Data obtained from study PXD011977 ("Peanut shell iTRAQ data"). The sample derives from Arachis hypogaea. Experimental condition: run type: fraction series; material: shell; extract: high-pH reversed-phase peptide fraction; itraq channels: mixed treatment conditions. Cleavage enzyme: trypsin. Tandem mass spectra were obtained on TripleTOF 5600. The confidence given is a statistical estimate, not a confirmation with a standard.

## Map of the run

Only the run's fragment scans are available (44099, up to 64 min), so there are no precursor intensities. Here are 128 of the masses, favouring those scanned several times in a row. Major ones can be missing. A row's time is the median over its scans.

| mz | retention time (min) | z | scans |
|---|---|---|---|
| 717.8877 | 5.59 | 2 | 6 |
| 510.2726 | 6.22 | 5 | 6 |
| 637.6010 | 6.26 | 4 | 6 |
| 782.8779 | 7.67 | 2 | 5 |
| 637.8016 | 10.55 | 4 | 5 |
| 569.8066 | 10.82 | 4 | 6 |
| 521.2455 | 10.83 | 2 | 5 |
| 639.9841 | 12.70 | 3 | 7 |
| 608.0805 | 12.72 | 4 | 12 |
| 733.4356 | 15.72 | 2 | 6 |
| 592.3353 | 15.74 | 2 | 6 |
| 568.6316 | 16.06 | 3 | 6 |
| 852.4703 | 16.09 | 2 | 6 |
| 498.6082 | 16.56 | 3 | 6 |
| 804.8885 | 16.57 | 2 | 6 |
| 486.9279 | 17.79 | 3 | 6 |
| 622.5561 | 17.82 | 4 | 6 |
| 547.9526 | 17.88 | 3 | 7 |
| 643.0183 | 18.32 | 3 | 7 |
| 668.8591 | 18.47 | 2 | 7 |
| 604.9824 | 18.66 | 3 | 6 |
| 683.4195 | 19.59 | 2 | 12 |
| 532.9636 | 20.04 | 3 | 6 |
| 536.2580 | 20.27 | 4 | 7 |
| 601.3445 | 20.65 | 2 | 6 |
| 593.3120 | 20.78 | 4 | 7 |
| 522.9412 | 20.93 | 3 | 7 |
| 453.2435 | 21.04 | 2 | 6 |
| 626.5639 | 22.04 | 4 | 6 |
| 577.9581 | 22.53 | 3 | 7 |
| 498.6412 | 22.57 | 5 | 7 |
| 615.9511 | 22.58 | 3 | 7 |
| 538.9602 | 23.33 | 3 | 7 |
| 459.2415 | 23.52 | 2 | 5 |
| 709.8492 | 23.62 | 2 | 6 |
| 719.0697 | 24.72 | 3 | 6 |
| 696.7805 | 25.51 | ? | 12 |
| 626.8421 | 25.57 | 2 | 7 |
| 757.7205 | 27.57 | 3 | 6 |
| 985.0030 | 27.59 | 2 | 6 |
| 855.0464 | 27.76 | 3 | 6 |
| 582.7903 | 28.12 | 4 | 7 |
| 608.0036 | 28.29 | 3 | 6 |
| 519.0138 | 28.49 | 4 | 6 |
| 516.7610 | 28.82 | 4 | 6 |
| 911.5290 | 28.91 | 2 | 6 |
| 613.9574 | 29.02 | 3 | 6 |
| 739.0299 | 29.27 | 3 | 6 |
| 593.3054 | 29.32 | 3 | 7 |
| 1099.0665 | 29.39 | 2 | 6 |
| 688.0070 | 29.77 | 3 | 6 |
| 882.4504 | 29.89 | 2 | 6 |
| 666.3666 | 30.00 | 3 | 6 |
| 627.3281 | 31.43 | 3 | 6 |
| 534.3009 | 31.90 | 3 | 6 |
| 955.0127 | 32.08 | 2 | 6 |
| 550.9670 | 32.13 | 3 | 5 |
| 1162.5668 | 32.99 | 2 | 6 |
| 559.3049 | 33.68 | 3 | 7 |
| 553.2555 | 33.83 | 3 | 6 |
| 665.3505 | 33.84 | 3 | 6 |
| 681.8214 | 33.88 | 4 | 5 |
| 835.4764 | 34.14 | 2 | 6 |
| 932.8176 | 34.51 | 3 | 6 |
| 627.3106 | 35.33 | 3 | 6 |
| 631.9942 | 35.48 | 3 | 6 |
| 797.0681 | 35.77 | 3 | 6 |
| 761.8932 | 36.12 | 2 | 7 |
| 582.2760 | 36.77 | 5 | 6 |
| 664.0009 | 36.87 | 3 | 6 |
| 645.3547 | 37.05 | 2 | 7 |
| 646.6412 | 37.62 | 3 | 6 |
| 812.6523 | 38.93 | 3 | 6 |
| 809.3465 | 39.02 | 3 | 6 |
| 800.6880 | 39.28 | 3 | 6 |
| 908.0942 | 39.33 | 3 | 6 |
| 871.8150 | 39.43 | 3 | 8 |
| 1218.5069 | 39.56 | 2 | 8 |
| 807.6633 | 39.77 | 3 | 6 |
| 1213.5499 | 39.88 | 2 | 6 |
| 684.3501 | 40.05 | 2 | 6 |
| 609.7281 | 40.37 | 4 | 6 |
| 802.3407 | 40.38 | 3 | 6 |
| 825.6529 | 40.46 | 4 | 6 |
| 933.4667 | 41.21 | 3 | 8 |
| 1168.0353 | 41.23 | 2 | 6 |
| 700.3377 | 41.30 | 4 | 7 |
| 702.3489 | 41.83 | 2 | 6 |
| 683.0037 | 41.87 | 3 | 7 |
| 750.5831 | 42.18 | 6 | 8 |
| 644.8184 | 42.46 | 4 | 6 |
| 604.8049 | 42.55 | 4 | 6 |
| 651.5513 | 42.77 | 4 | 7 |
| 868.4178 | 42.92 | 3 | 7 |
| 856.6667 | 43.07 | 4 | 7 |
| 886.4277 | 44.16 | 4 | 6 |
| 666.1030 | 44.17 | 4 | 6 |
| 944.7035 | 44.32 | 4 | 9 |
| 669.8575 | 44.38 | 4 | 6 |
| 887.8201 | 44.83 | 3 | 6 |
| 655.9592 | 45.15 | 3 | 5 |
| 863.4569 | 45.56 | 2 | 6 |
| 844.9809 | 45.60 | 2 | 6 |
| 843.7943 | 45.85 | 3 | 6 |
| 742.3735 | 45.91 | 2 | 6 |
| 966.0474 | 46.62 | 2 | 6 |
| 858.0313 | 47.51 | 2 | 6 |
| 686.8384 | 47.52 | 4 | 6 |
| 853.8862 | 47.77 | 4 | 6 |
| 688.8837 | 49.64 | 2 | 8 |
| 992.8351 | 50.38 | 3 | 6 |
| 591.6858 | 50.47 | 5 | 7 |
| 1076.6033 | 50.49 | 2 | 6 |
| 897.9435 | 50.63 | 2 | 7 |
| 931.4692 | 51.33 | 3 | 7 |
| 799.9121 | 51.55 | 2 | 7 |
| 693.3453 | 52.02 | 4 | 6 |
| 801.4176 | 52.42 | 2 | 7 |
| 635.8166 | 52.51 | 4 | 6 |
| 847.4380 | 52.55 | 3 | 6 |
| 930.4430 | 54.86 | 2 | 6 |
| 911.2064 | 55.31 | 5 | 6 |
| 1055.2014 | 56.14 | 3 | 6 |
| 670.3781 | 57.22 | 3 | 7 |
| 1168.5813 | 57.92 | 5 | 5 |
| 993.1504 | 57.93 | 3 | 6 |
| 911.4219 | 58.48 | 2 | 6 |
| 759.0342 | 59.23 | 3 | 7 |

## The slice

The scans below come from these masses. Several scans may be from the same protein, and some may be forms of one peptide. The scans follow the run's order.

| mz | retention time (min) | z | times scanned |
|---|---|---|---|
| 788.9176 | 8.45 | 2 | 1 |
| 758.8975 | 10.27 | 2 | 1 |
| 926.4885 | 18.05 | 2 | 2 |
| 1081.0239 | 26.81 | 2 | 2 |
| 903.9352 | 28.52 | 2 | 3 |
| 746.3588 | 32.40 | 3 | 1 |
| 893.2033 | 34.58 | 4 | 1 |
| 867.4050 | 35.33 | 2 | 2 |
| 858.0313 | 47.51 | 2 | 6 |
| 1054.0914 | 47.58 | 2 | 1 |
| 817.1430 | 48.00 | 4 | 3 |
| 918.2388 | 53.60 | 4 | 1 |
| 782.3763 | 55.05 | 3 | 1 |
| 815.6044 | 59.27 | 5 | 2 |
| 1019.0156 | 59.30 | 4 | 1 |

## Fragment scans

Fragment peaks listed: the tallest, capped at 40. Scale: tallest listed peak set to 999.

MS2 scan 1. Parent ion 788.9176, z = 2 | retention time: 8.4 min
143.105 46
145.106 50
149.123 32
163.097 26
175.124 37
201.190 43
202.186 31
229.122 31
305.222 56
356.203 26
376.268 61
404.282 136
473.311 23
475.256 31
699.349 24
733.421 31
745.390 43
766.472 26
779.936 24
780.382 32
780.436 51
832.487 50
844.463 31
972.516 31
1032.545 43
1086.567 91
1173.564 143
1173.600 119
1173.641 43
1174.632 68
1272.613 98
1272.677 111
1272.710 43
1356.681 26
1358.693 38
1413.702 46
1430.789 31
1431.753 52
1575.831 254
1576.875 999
Proposed peptides: {"(+304.21)-VSNQVQAATQAR": "secure"}
Protein: Thioredoxin domain-containing protein (Ahy_B01g052327, A0A445APB3)
Fragment assignments:
143.105 46 unassigned
145.106 50 unassigned
149.123 32 unassigned
163.097 26 unassigned
175.124 37 unassigned
201.190 43 unassigned
202.186 31 unassigned
229.122 31 unassigned
305.222 56 unassigned
356.203 26 y3-H2O
376.268 61 unassigned
404.282 136 b1
473.311 23 b2-H2O
475.256 31 y4
699.349 24 unassigned
733.421 31 b4
745.390 43 y7
766.472 26 unassigned
779.936 24 precursor-H2O^2
780.382 32 unassigned
780.436 51 precursor-NH3^2
832.487 50 b5
844.463 31 y8
972.516 31 y9
1032.545 43 unassigned
1086.567 91 y10
1173.564 143 unassigned
1173.600 119 y11
1173.641 43 unassigned
1174.632 68 unassigned
1272.613 98 unassigned
1272.677 111 unassigned
1272.710 43 unassigned
1356.681 26 unassigned
1358.693 38 unassigned
1413.702 46 unassigned
1430.789 31 unassigned
1431.753 52 unassigned
1575.831 254 unassigned
1576.875 999 precursor

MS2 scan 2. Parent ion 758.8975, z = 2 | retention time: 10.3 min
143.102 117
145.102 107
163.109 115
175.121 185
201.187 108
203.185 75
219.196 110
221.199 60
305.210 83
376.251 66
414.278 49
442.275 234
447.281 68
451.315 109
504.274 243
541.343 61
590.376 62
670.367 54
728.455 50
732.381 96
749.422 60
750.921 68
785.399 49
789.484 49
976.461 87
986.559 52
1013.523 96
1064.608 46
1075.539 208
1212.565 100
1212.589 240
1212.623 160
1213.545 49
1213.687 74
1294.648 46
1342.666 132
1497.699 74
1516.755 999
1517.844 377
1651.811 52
Proposed peptides: {"(+304.21)-HVEDLDTIDR": "secure"}
Protein: NADH dehydrogenase [ubiquinone] 1 beta subcomplex subunit 9 (Ahy_B03g068033, A0A445A8E8)
Fragment assignments:
143.102 117 unassigned
145.102 107 unassigned
163.109 115 unassigned
175.121 185 y1
201.187 108 unassigned
203.185 75 unassigned
219.196 110 unassigned
221.199 60 unassigned
305.210 83 unassigned
376.251 66 unassigned
414.278 49 a1
442.275 234 b1
447.281 68 unassigned
451.315 109 unassigned
504.274 243 y4
541.343 61 b2
590.376 62 unassigned
670.367 54 unassigned
728.455 50 unassigned
732.381 96 y6
749.422 60 unassigned
750.921 68 unassigned
785.399 49 b4
789.484 49 unassigned
976.461 87 y8
986.559 52 unassigned
1013.523 96 b6
1064.608 46 unassigned
1075.539 208 y9
1212.565 100 unassigned
1212.589 240 unassigned
1212.623 160 unassigned
1213.545 49 unassigned
1213.687 74 unassigned
1294.648 46 unassigned
1342.666 132 b9
1497.699 74 unassigned
1516.755 999 unassigned
1517.844 377 unassigned
1651.811 52 unassigned

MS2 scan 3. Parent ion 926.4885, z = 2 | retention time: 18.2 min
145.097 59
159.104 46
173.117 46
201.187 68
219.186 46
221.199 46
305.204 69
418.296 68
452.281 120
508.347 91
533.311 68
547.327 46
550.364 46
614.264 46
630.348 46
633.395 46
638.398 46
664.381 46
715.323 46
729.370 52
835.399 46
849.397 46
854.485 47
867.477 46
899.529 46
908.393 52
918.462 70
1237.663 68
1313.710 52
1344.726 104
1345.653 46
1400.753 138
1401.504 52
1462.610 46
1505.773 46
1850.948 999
Proposed peptides: no confident match

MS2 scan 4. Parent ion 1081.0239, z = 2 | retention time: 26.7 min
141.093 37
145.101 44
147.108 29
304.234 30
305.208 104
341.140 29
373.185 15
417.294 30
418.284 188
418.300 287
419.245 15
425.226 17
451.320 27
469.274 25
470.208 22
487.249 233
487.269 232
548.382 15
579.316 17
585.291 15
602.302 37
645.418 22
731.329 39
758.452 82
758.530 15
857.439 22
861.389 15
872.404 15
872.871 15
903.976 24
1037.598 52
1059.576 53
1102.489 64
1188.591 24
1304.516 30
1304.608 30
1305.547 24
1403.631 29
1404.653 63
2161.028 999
Proposed peptides: {"(+304.21)-LPQDVSDEIEEDPTGGR": "probable"}
Protein: Splicing factor 3B subunit (Ahy_A09g041801, A0A445BDU9)
Fragment assignments:
141.093 37 unassigned
145.101 44 unassigned
147.108 29 unassigned
304.234 30 unassigned
305.208 104 unassigned
341.140 29 unassigned
373.185 15 y4-NH3
417.294 30 unassigned
418.284 188 unassigned
418.300 287 b1
419.245 15 unassigned
425.226 17 unassigned
451.320 27 unassigned
469.274 25 unassigned
470.208 22 unassigned
487.249 233 unassigned
487.269 232 y5
548.382 15 unassigned
579.316 17 unassigned
585.291 15 unassigned
602.302 37 unassigned
645.418 22 unassigned
731.329 39 y7
758.452 82 unassigned
758.530 15 unassigned
857.439 22 unassigned
861.389 15 unassigned
872.404 15 y16^2
872.871 15 unassigned
903.976 24 unassigned
1037.598 52 unassigned
1059.576 53 b7
1102.489 64 y10
1188.591 24 b8
1304.516 30 unassigned
1304.608 30 unassigned
1305.547 24 unassigned
1403.631 29 y13
1404.653 63 unassigned
2161.028 999 unassigned

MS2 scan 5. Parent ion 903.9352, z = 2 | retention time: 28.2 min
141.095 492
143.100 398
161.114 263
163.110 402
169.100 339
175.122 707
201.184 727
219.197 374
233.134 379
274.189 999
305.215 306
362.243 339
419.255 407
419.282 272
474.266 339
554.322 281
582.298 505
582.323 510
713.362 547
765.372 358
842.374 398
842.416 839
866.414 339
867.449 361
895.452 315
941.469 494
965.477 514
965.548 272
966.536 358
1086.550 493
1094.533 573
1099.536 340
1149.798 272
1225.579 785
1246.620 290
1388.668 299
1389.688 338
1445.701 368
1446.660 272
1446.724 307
Proposed peptides: {"(+304.21)-GGYMEVTGFSAEVR": "secure"}
Protein: alanine transaminase (Ahy_A02g009562, A0A445EHH3)
Fragment assignments:
141.095 492 unassigned
143.100 398 unassigned
161.114 263 unassigned
163.110 402 unassigned
169.100 339 unassigned
175.122 707 y1
201.184 727 unassigned
219.197 374 unassigned
233.134 379 unassigned
274.189 999 y2
305.215 306 cleaved tag
362.243 339 unassigned
419.255 407 b2
419.282 272 unassigned
474.266 339 y4
554.322 281 a3
582.298 505 unassigned
582.323 510 b3
713.362 547 b4
765.372 358 unassigned
842.374 398 unassigned
842.416 839 b5
866.414 339 unassigned
867.449 361 unassigned
895.452 315 precursor-NH3^2
941.469 494 b6
965.477 514 unassigned
965.548 272 unassigned
966.536 358 unassigned
1086.550 493 unassigned
1094.533 573 y10
1099.536 340 b8
1149.798 272 unassigned
1225.579 785 y11
1246.620 290 b9
1388.668 299 y12
1389.688 338 unassigned
1445.701 368 y13
1446.660 272 unassigned
1446.724 307 unassigned

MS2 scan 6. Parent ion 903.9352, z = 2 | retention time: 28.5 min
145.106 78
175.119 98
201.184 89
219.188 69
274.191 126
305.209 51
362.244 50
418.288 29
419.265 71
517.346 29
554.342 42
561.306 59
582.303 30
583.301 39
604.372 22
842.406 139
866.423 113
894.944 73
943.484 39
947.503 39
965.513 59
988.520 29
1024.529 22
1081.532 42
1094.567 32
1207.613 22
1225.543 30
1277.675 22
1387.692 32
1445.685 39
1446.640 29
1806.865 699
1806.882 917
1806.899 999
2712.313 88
Same precursor as scan 5 and at about the same time. Recurring here: scan 5's b2, b5, y1, y2 and y13.
Proposed peptides: {"(+304.21)-GGYMEVTGFSAEVR": "secure"}
Protein: alanine transaminase (Ahy_A02g009562, A0A445EHH3)
Fragment assignments:
145.106 78 unassigned
175.119 98 y1
201.184 89 unassigned
219.188 69 unassigned
274.191 126 y2
305.209 51 unassigned
362.244 50 b1
418.288 29 unassigned
419.265 71 b2
517.346 29 unassigned
554.342 42 unassigned
561.306 59 y5
582.303 30 unassigned
583.301 39 unassigned
604.372 22 unassigned
842.406 139 b5
866.423 113 y8
894.944 73 precursor-H2O^2
943.484 39 unassigned
947.503 39 y9-H2O
965.513 59 y9
988.520 29 unassigned
1024.529 22 b7-H2O
1081.532 42 b8-H2O
1094.567 32 y10
1207.613 22 unassigned
1225.543 30 unassigned
1277.675 22 unassigned
1387.692 32 unassigned
1445.685 39 y13
1446.640 29 unassigned
1806.865 699 unassigned
1806.882 917 unassigned
1806.899 999 unassigned
2712.313 88 unassigned

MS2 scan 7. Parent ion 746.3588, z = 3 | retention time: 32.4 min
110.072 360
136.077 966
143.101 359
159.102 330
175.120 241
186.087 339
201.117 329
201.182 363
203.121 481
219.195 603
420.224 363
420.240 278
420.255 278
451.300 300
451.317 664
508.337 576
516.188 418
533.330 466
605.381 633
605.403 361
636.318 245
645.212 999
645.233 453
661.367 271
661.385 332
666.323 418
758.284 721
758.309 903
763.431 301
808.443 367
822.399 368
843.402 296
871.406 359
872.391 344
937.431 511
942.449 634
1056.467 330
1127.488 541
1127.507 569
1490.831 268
Proposed peptides: {"(+304.21)-DLQFSGSNFDGVEQYAR": "secure"}
Protein: Inositol polyphosphate-related phosphatase domain-containing protein (Ahy_B05g073776, A0A444YWZ2)
Fragment assignments:
110.072 360 unassigned
136.077 966 imm. Y
143.101 359 unassigned
159.102 330 unassigned
175.120 241 y1
186.087 339 unassigned
201.117 329 unassigned
201.182 363 unassigned
203.121 481 unassigned
219.195 603 unassigned
420.224 363 unassigned
420.240 278 b1
420.255 278 unassigned
451.300 300 unassigned
451.317 664 unassigned
508.337 576 unassigned
516.188 418 unassigned
533.330 466 b2
605.381 633 unassigned
605.403 361 unassigned
636.318 245 unassigned
645.212 999 unassigned
645.233 453 unassigned
661.367 271 unassigned
661.385 332 b3
666.323 418 y5
758.284 721 unassigned
758.309 903 unassigned
763.431 301 unassigned
808.443 367 b4
822.399 368 y7
843.402 296 unassigned
871.406 359 unassigned
872.391 344 unassigned
937.431 511 y8
942.449 634 unassigned
1056.467 330 unassigned
1127.488 541 unassigned
1127.507 569 unassigned
1490.831 268 unassigned

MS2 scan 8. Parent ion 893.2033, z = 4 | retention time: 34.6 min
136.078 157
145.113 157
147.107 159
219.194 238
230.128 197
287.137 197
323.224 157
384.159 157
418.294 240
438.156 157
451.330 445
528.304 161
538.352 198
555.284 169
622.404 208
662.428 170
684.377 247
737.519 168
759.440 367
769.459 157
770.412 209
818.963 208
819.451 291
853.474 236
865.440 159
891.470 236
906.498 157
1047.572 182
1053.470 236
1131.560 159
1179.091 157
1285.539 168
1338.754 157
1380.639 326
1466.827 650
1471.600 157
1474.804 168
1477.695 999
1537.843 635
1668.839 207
Proposed peptides: {"(+304.21)-K(+304.21)LDSGEEVAVSAQLGPPNYDNDLVFQR": "probable"}
Protein: Calcium-transporting ATPase (Ahy_B06g080286, A0A444YHK9)
Fragment assignments:
136.078 157 imm. Y
145.113 157 unassigned
147.107 159 unassigned
219.194 238 unassigned
230.128 197 unassigned
287.137 197 unassigned
323.224 157 unassigned
384.159 157 unassigned
418.294 240 unassigned
438.156 157 unassigned
451.330 445 unassigned
528.304 161 unassigned
538.352 198 unassigned
555.284 169 unassigned
622.404 208 unassigned
662.428 170 unassigned
684.377 247 b7^2
737.519 168 b1
759.440 367 unassigned
769.459 157 unassigned
770.412 209 unassigned
818.963 208 b10^2
819.451 291 unassigned
853.474 236 b11-H2O^2
865.440 159 unassigned
891.470 236 y7
906.498 157 unassigned
1047.572 182 unassigned
1053.470 236 unassigned
1131.560 159 unassigned
1179.091 157 unassigned
1285.539 168 unassigned
1338.754 157 unassigned
1380.639 326 y11
1466.827 650 b8
1471.600 157 unassigned
1474.804 168 unassigned
1477.695 999 y12
1537.843 635 b9
1668.839 207 unassigned

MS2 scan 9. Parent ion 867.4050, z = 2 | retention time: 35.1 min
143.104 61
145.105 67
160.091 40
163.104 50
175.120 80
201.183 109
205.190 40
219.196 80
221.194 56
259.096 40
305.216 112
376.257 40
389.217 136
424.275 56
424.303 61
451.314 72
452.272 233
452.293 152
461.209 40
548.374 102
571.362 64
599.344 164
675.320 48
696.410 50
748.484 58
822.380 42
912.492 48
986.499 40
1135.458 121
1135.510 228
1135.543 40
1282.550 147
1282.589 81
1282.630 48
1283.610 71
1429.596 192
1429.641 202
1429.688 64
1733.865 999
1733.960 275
Proposed peptides: {"(+304.21)-FFPSEFGNDVDR": "secure"}
Protein: NmrA-like domain-containing protein (Ahy_A08g037518, A0A445BR63)
Fragment assignments:
143.104 61 unassigned
145.105 67 unassigned
160.091 40 unassigned
163.104 50 unassigned
175.120 80 y1
201.183 109 unassigned
205.190 40 unassigned
219.196 80 unassigned
221.194 56 unassigned
259.096 40 unassigned
305.216 112 cleaved tag
376.257 40 unassigned
389.217 136 y3
424.275 56 unassigned
424.303 61 unassigned
451.314 72 unassigned
452.272 233 b1
452.293 152 unassigned
461.209 40 internal FPSE
548.374 102 unassigned
571.362 64 a2
599.344 164 b2
675.320 48 y6
696.410 50 b3
748.484 58 unassigned
822.380 42 y7
912.492 48 b5
986.499 40 unassigned
1135.458 121 unassigned
1135.510 228 y10
1135.543 40 unassigned
1282.550 147 unassigned
1282.589 81 y11
1282.630 48 unassigned
1283.610 71 unassigned
1429.596 192 unassigned
1429.641 202 unassigned
1429.688 64 unassigned
1733.865 999 precursor
1733.960 275 unassigned

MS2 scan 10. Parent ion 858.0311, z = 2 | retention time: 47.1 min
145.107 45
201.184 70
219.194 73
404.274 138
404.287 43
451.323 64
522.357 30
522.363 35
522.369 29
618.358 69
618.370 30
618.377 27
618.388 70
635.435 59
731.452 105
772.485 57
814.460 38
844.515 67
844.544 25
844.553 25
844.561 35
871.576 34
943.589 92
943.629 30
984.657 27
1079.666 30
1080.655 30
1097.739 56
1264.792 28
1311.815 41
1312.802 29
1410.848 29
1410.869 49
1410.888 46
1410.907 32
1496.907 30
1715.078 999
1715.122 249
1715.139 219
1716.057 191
Proposed peptides: {"(+304.21)-VVDLIVHIAK(+304.21)": "secure"}
Protein: Glyceraldehyde-3-phosphate dehydrogenase (Ahy_A03g014022, A0A445DWQ9)
Fragment assignments:
145.107 45 unassigned
201.184 70 unassigned
219.194 73 unassigned
404.274 138 unassigned
404.287 43 b1
451.323 64 y1
522.357 30 y2
522.363 35 unassigned
522.369 29 unassigned
618.358 69 unassigned
618.370 30 unassigned
618.377 27 b3
618.388 70 unassigned
635.435 59 y3
731.452 105 b4
772.485 57 y4
814.460 38 unassigned
844.515 67 unassigned
844.544 25 b5
844.553 25 unassigned
844.561 35 unassigned
871.576 34 y5
943.589 92 unassigned
943.629 30 b6
984.657 27 y6
1079.666 30 unassigned
1080.655 30 b7
1097.739 56 y7
1264.792 28 b9
1311.815 41 y9
1312.802 29 unassigned
1410.848 29 unassigned
1410.869 49 unassigned
1410.888 46 unassigned
1410.907 32 unassigned
1496.907 30 unassigned
1715.078 999 unassigned
1715.122 249 unassigned
1715.139 219 unassigned
1716.057 191 unassigned

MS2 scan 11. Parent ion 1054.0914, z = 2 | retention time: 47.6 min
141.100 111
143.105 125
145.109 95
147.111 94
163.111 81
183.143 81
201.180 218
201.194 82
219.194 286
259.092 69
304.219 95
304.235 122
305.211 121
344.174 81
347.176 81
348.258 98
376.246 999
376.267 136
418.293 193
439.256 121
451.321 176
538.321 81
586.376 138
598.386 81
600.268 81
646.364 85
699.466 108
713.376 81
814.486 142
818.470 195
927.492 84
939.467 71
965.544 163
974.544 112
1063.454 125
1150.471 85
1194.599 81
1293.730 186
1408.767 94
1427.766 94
Proposed peptides: {"(+304.21)-APLIDVTQFGYFK(+304.21)": "secure"}
Protein: Large ribosomal subunit protein uL15/eL18 domain-containing protein (Ahy_A01g002181, A0A445EQG0)
Fragment assignments:
141.100 111 unassigned
143.105 125 unassigned
145.109 95 unassigned
147.111 94 unassigned
163.111 81 unassigned
183.143 81 unassigned
201.180 218 unassigned
201.194 82 unassigned
219.194 286 unassigned
259.092 69 unassigned
304.219 95 unassigned
304.235 122 unassigned
305.211 121 cleaved tag
344.174 81 unassigned
347.176 81 unassigned
348.258 98 a1
376.246 999 b1
376.267 136 unassigned
418.293 193 unassigned
439.256 121 internal PLID
451.321 176 y1
538.321 81 internal PLIDV
586.376 138 b3
598.386 81 y2
600.268 81 unassigned
646.364 85 unassigned
699.466 108 b4
713.376 81 unassigned
814.486 142 b5
818.470 195 y4
927.492 84 unassigned
939.467 71 unassigned
965.544 163 y5
974.544 112 unassigned
1063.454 125 unassigned
1150.471 85 unassigned
1194.599 81 unassigned
1293.730 186 y8
1408.767 94 y9
1427.766 94 unassigned

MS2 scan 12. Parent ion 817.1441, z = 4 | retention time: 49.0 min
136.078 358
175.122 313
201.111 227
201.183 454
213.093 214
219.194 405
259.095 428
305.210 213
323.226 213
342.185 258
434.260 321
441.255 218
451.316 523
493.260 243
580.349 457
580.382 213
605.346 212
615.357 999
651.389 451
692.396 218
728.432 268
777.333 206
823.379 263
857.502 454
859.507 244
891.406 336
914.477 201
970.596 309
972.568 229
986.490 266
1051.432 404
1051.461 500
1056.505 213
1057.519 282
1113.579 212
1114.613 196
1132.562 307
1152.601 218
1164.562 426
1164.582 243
Proposed peptides: {"(+304.21)-EMEEGGNLPDVTSYNVLLDAYAEK(+304.21)": "probable"}
Protein: Smr domain-containing protein (Ahy_B01g057105, A0A445B0D7)
Fragment assignments:
136.078 358 imm. Y
175.122 313 unassigned
201.111 227 unassigned
201.183 454 unassigned
213.093 214 unassigned
219.194 405 unassigned
259.095 428 unassigned
305.210 213 cleaved tag
323.226 213 unassigned
342.185 258 unassigned
434.260 321 b1
441.255 218 unassigned
451.316 523 y1
493.260 243 unassigned
580.349 457 unassigned
580.382 213 unassigned
605.346 212 y8-NH3^2
615.357 999 unassigned
651.389 451 y3
692.396 218 unassigned
728.432 268 unassigned
777.333 206 unassigned
823.379 263 b4
857.502 454 unassigned
859.507 244 unassigned
891.406 336 unassigned
914.477 201 unassigned
970.596 309 unassigned
972.568 229 unassigned
986.490 266 unassigned
1051.432 404 unassigned
1051.461 500 b7
1056.505 213 unassigned
1057.519 282 unassigned
1113.579 212 unassigned
1114.613 196 unassigned
1132.562 307 unassigned
1152.601 218 unassigned
1164.562 426 b8
1164.582 243 unassigned

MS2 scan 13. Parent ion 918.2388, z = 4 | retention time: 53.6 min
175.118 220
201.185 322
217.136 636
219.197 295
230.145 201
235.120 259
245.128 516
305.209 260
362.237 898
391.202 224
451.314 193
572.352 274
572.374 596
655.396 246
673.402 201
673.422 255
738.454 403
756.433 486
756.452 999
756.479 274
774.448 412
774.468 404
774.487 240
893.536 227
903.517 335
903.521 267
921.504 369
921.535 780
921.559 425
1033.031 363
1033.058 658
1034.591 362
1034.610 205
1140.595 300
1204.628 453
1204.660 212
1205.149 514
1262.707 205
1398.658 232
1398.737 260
Proposed peptides: {"(+304.21)-GPITTFIVEPFVPHK(+304.21)EEFYLNIVSER": "probable"}
Protein: ATP citrate synthase (Ahy_A05g025243, A0A445D8E6)
Fragment assignments:
175.118 220 y1
201.185 322 unassigned
217.136 636 unassigned
219.197 295 unassigned
230.145 201 unassigned
235.120 259 internal PH
245.128 516 internal PF
305.209 260 unassigned
362.237 898 b1
391.202 224 unassigned
451.314 193 unassigned
572.352 274 unassigned
572.374 596 b3
655.396 246 b4-H2O
673.402 201 unassigned
673.422 255 b4
738.454 403 unassigned
756.433 486 unassigned
756.452 999 b5-H2O
756.479 274 unassigned
774.448 412 unassigned
774.468 404 b5
774.487 240 unassigned
893.536 227 a6
903.517 335 unassigned
903.521 267 b6-H2O
921.504 369 unassigned
921.535 780 b6
921.559 425 unassigned
1033.031 363 unassigned
1033.058 658 y14^2
1034.591 362 unassigned
1034.610 205 b7
1140.595 300 y9
1204.628 453 unassigned
1204.660 212 y17^2
1205.149 514 unassigned
1262.707 205 b9
1398.658 232 unassigned
1398.737 260 unassigned

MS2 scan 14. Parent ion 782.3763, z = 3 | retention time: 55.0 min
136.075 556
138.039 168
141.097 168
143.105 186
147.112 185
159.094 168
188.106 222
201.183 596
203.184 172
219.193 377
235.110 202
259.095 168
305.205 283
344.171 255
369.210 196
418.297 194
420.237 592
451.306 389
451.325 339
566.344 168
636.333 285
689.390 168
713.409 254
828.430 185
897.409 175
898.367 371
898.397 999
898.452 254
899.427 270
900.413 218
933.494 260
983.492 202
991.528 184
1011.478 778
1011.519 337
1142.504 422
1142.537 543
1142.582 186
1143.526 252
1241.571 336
Proposed peptides: {"(+304.21)-DFSEDLMVLYDFDK(+304.21)": "secure"}
Protein: Thioredoxin domain-containing protein (Ahy_B01g052327, A0A445APB3)
Fragment assignments:
136.075 556 imm. Y
138.039 168 unassigned
141.097 168 unassigned
143.105 186 unassigned
147.112 185 unassigned
159.094 168 unassigned
188.106 222 unassigned
201.183 596 unassigned
203.184 172 unassigned
219.193 377 unassigned
235.110 202 unassigned
259.095 168 unassigned
305.205 283 unassigned
344.171 255 unassigned
369.210 196 unassigned
418.297 194 unassigned
420.237 592 b1
451.306 389 unassigned
451.325 339 y1
566.344 168 y2
636.333 285 b3-H2O
689.390 168 unassigned
713.409 254 y3
828.430 185 y4
897.409 175 unassigned
898.367 371 unassigned
898.397 999 b5
898.452 254 unassigned
899.427 270 unassigned
900.413 218 unassigned
933.494 260 unassigned
983.492 202 a6
991.528 184 unassigned
1011.478 778 b6
1011.519 337 unassigned
1142.504 422 unassigned
1142.537 543 b7
1142.582 186 unassigned
1143.526 252 unassigned
1241.571 336 b8

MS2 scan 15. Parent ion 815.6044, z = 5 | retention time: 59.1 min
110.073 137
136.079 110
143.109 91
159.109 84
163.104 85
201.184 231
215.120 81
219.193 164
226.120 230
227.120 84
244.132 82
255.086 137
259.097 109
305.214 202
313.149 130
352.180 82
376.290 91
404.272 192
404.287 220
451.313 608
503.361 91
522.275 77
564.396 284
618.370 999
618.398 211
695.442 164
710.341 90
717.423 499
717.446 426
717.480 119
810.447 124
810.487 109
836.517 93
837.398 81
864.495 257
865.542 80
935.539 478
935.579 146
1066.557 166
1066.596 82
Proposed peptides: {"(+304.21)-VVDVFAMPQSGTGVSVEAVDHVFQTNMLDMLK(+304.21) via the M+1 peak": "uncertain", "(+304.21)-VVDVFAMPQSGTGVSVEAVDHVFQTN(+0.98)MLDMLK(+304.21)": "outside chance", "(+304.21)-VVDVFAMPQ(+0.98)SGTGVSVEAVDHVFQTNMLDMLK(+304.21)": "outside chance", "(+304.21)-VVDVFAMPQSGTGVSVEAVDHVFQ(+0.98)TNMLDMLK(+304.21)": "outside chance"}
Either deamidation, or the instrument picked a heavier isotope.
Protein: MPN domain-containing protein (Ahy_A10g051264, A0A445BC64)
Fragment assignments (best match):
110.073 137 imm. H
136.079 110 unassigned
143.109 91 unassigned
159.109 84 unassigned
163.104 85 unassigned
201.184 231 unassigned
215.120 81 unassigned
219.193 164 unassigned
226.120 230 unassigned
227.120 84 unassigned
244.132 82 unassigned
255.086 137 unassigned
259.097 109 unassigned
305.214 202 unassigned
313.149 130 internal PQS
352.180 82 unassigned
376.290 91 a1
404.272 192 unassigned
404.287 220 b1
451.313 608 y1
503.361 91 unassigned
522.275 77 unassigned
564.396 284 y2
618.370 999 b3
618.398 211 unassigned
695.442 164 y3
710.341 90 unassigned
717.423 499 unassigned
717.446 426 b4
717.480 119 unassigned
810.447 124 unassigned
810.487 109 unassigned
836.517 93 a5
837.398 81 unassigned
864.495 257 b5
865.542 80 unassigned
935.539 478 b6
935.579 146 unassigned
1066.557 166 unassigned
1066.596 82 b7

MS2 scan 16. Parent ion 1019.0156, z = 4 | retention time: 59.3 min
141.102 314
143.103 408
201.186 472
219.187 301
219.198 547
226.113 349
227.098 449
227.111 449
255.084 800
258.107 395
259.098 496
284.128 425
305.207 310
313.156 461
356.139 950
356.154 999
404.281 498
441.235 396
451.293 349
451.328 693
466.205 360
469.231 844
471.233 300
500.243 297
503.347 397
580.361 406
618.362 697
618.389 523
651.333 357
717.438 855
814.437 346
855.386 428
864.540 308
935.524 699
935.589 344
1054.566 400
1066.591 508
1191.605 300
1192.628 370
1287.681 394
Proposed peptides: {"(+304.21)-VVDVFAMPQSGTGVSVEAVDHVFQTNMLDMLK(+304.21)": "uncertain"}
Protein: MPN domain-containing protein (Ahy_A10g051264, A0A445BC64), if the peptide is right
Fragment assignments:
141.102 314 unassigned
143.103 408 unassigned
201.186 472 unassigned
219.187 301 unassigned
219.198 547 unassigned
226.113 349 unassigned
227.098 449 unassigned
227.111 449 unassigned
255.084 800 unassigned
258.107 395 unassigned
259.098 496 unassigned
284.128 425 unassigned
305.207 310 unassigned
313.156 461 unassigned
356.139 950 unassigned
356.154 999 unassigned
404.281 498 b1
441.235 396 unassigned
451.293 349 unassigned
451.328 693 unassigned
466.205 360 unassigned
469.231 844 unassigned
471.233 300 unassigned
500.243 297 unassigned
503.347 397 b2
580.361 406 unassigned
618.362 697 unassigned
618.389 523 unassigned
651.333 357 unassigned
717.438 855 b4
814.437 346 unassigned
855.386 428 unassigned
864.540 308 unassigned
935.524 699 unassigned
935.589 344 unassigned
1054.566 400 unassigned
1066.591 508 b7
1191.605 300 unassigned
1192.628 370 unassigned
1287.681 394 unassigned

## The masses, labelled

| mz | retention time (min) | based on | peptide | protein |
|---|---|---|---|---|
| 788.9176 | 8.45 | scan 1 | (+304.21)-VSNQVQAATQAR | Thioredoxin domain-containing protein (A0A445APB3) |
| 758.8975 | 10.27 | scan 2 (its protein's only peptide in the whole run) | (+304.21)-HVEDLDTIDR | NADH dehydrogenase [ubiquinone] 1 beta subcomplex subunit 9 (A0A445A8E8) (rests on one peptide) |
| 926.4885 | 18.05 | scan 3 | unknown | - |
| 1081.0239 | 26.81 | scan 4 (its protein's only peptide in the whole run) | (+304.21)-LPQDVSDEIEEDPTGGR | Splicing factor 3B subunit (A0A445BDU9) (rests on one peptide) |
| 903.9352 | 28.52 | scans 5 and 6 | (+304.21)-GGYMEVTGFSAEVR | alanine transaminase (A0A445EHH3) |
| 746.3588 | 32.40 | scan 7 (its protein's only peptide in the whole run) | (+304.21)-DLQFSGSNFDGVEQYAR | Inositol polyphosphate-related phosphatase domain-containing protein (A0A444YWZ2) (rests on one peptide) |
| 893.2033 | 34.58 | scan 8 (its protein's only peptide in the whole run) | (+304.21)-K(+304.21)LDSGEEVAVSAQLGPPNYDNDLVFQR | Calcium-transporting ATPase (A0A444YHK9) (rests on one peptide) |
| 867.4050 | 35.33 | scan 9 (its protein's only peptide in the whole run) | (+304.21)-FFPSEFGNDVDR | NmrA-like domain-containing protein (A0A445BR63) (rests on one peptide) |
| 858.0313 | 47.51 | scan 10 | (+304.21)-VVDLIVHIAK(+304.21) | Glyceraldehyde-3-phosphate dehydrogenase (A0A445DWQ9) |
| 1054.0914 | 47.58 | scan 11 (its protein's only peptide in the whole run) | (+304.21)-APLIDVTQFGYFK(+304.21) | Large ribosomal subunit protein uL15/eL18 domain-containing protein (A0A445EQG0) (rests on one peptide) |
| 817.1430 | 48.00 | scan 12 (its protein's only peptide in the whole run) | (+304.21)-EMEEGGNLPDVTSYNVLLDAYAEK(+304.21) | Smr domain-containing protein (A0A445B0D7) (rests on one peptide) |
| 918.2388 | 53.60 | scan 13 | (+304.21)-GPITTFIVEPFVPHK(+304.21)EEFYLNIVSER | ATP citrate synthase (A0A445D8E6) |
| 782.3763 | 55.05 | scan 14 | (+304.21)-DFSEDLMVLYDFDK(+304.21) | Thioredoxin domain-containing protein (A0A445APB3) |
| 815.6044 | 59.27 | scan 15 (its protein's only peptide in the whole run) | (+304.21)-VVDVFAMPQSGTGVSVEAVDHVFQTNMLDMLK(+304.21) via the M+1 peak (uncertain) | MPN domain-containing protein (A0A445BC64) (rests on one peptide) |
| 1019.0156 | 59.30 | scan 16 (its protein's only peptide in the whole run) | (+304.21)-VVDVFAMPQSGTGVSVEAVDHVFQTNMLDMLK(+304.21) (uncertain) | MPN domain-containing protein (A0A445BC64), if the peptide is right (rests on one peptide) |

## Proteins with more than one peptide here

- Scans 1 and 14: 2 peptides of Thioredoxin domain-containing protein (Ahy_B01g052327, A0A445APB3). These scans cover residues 193-206 and 407-418 of its 436 residues.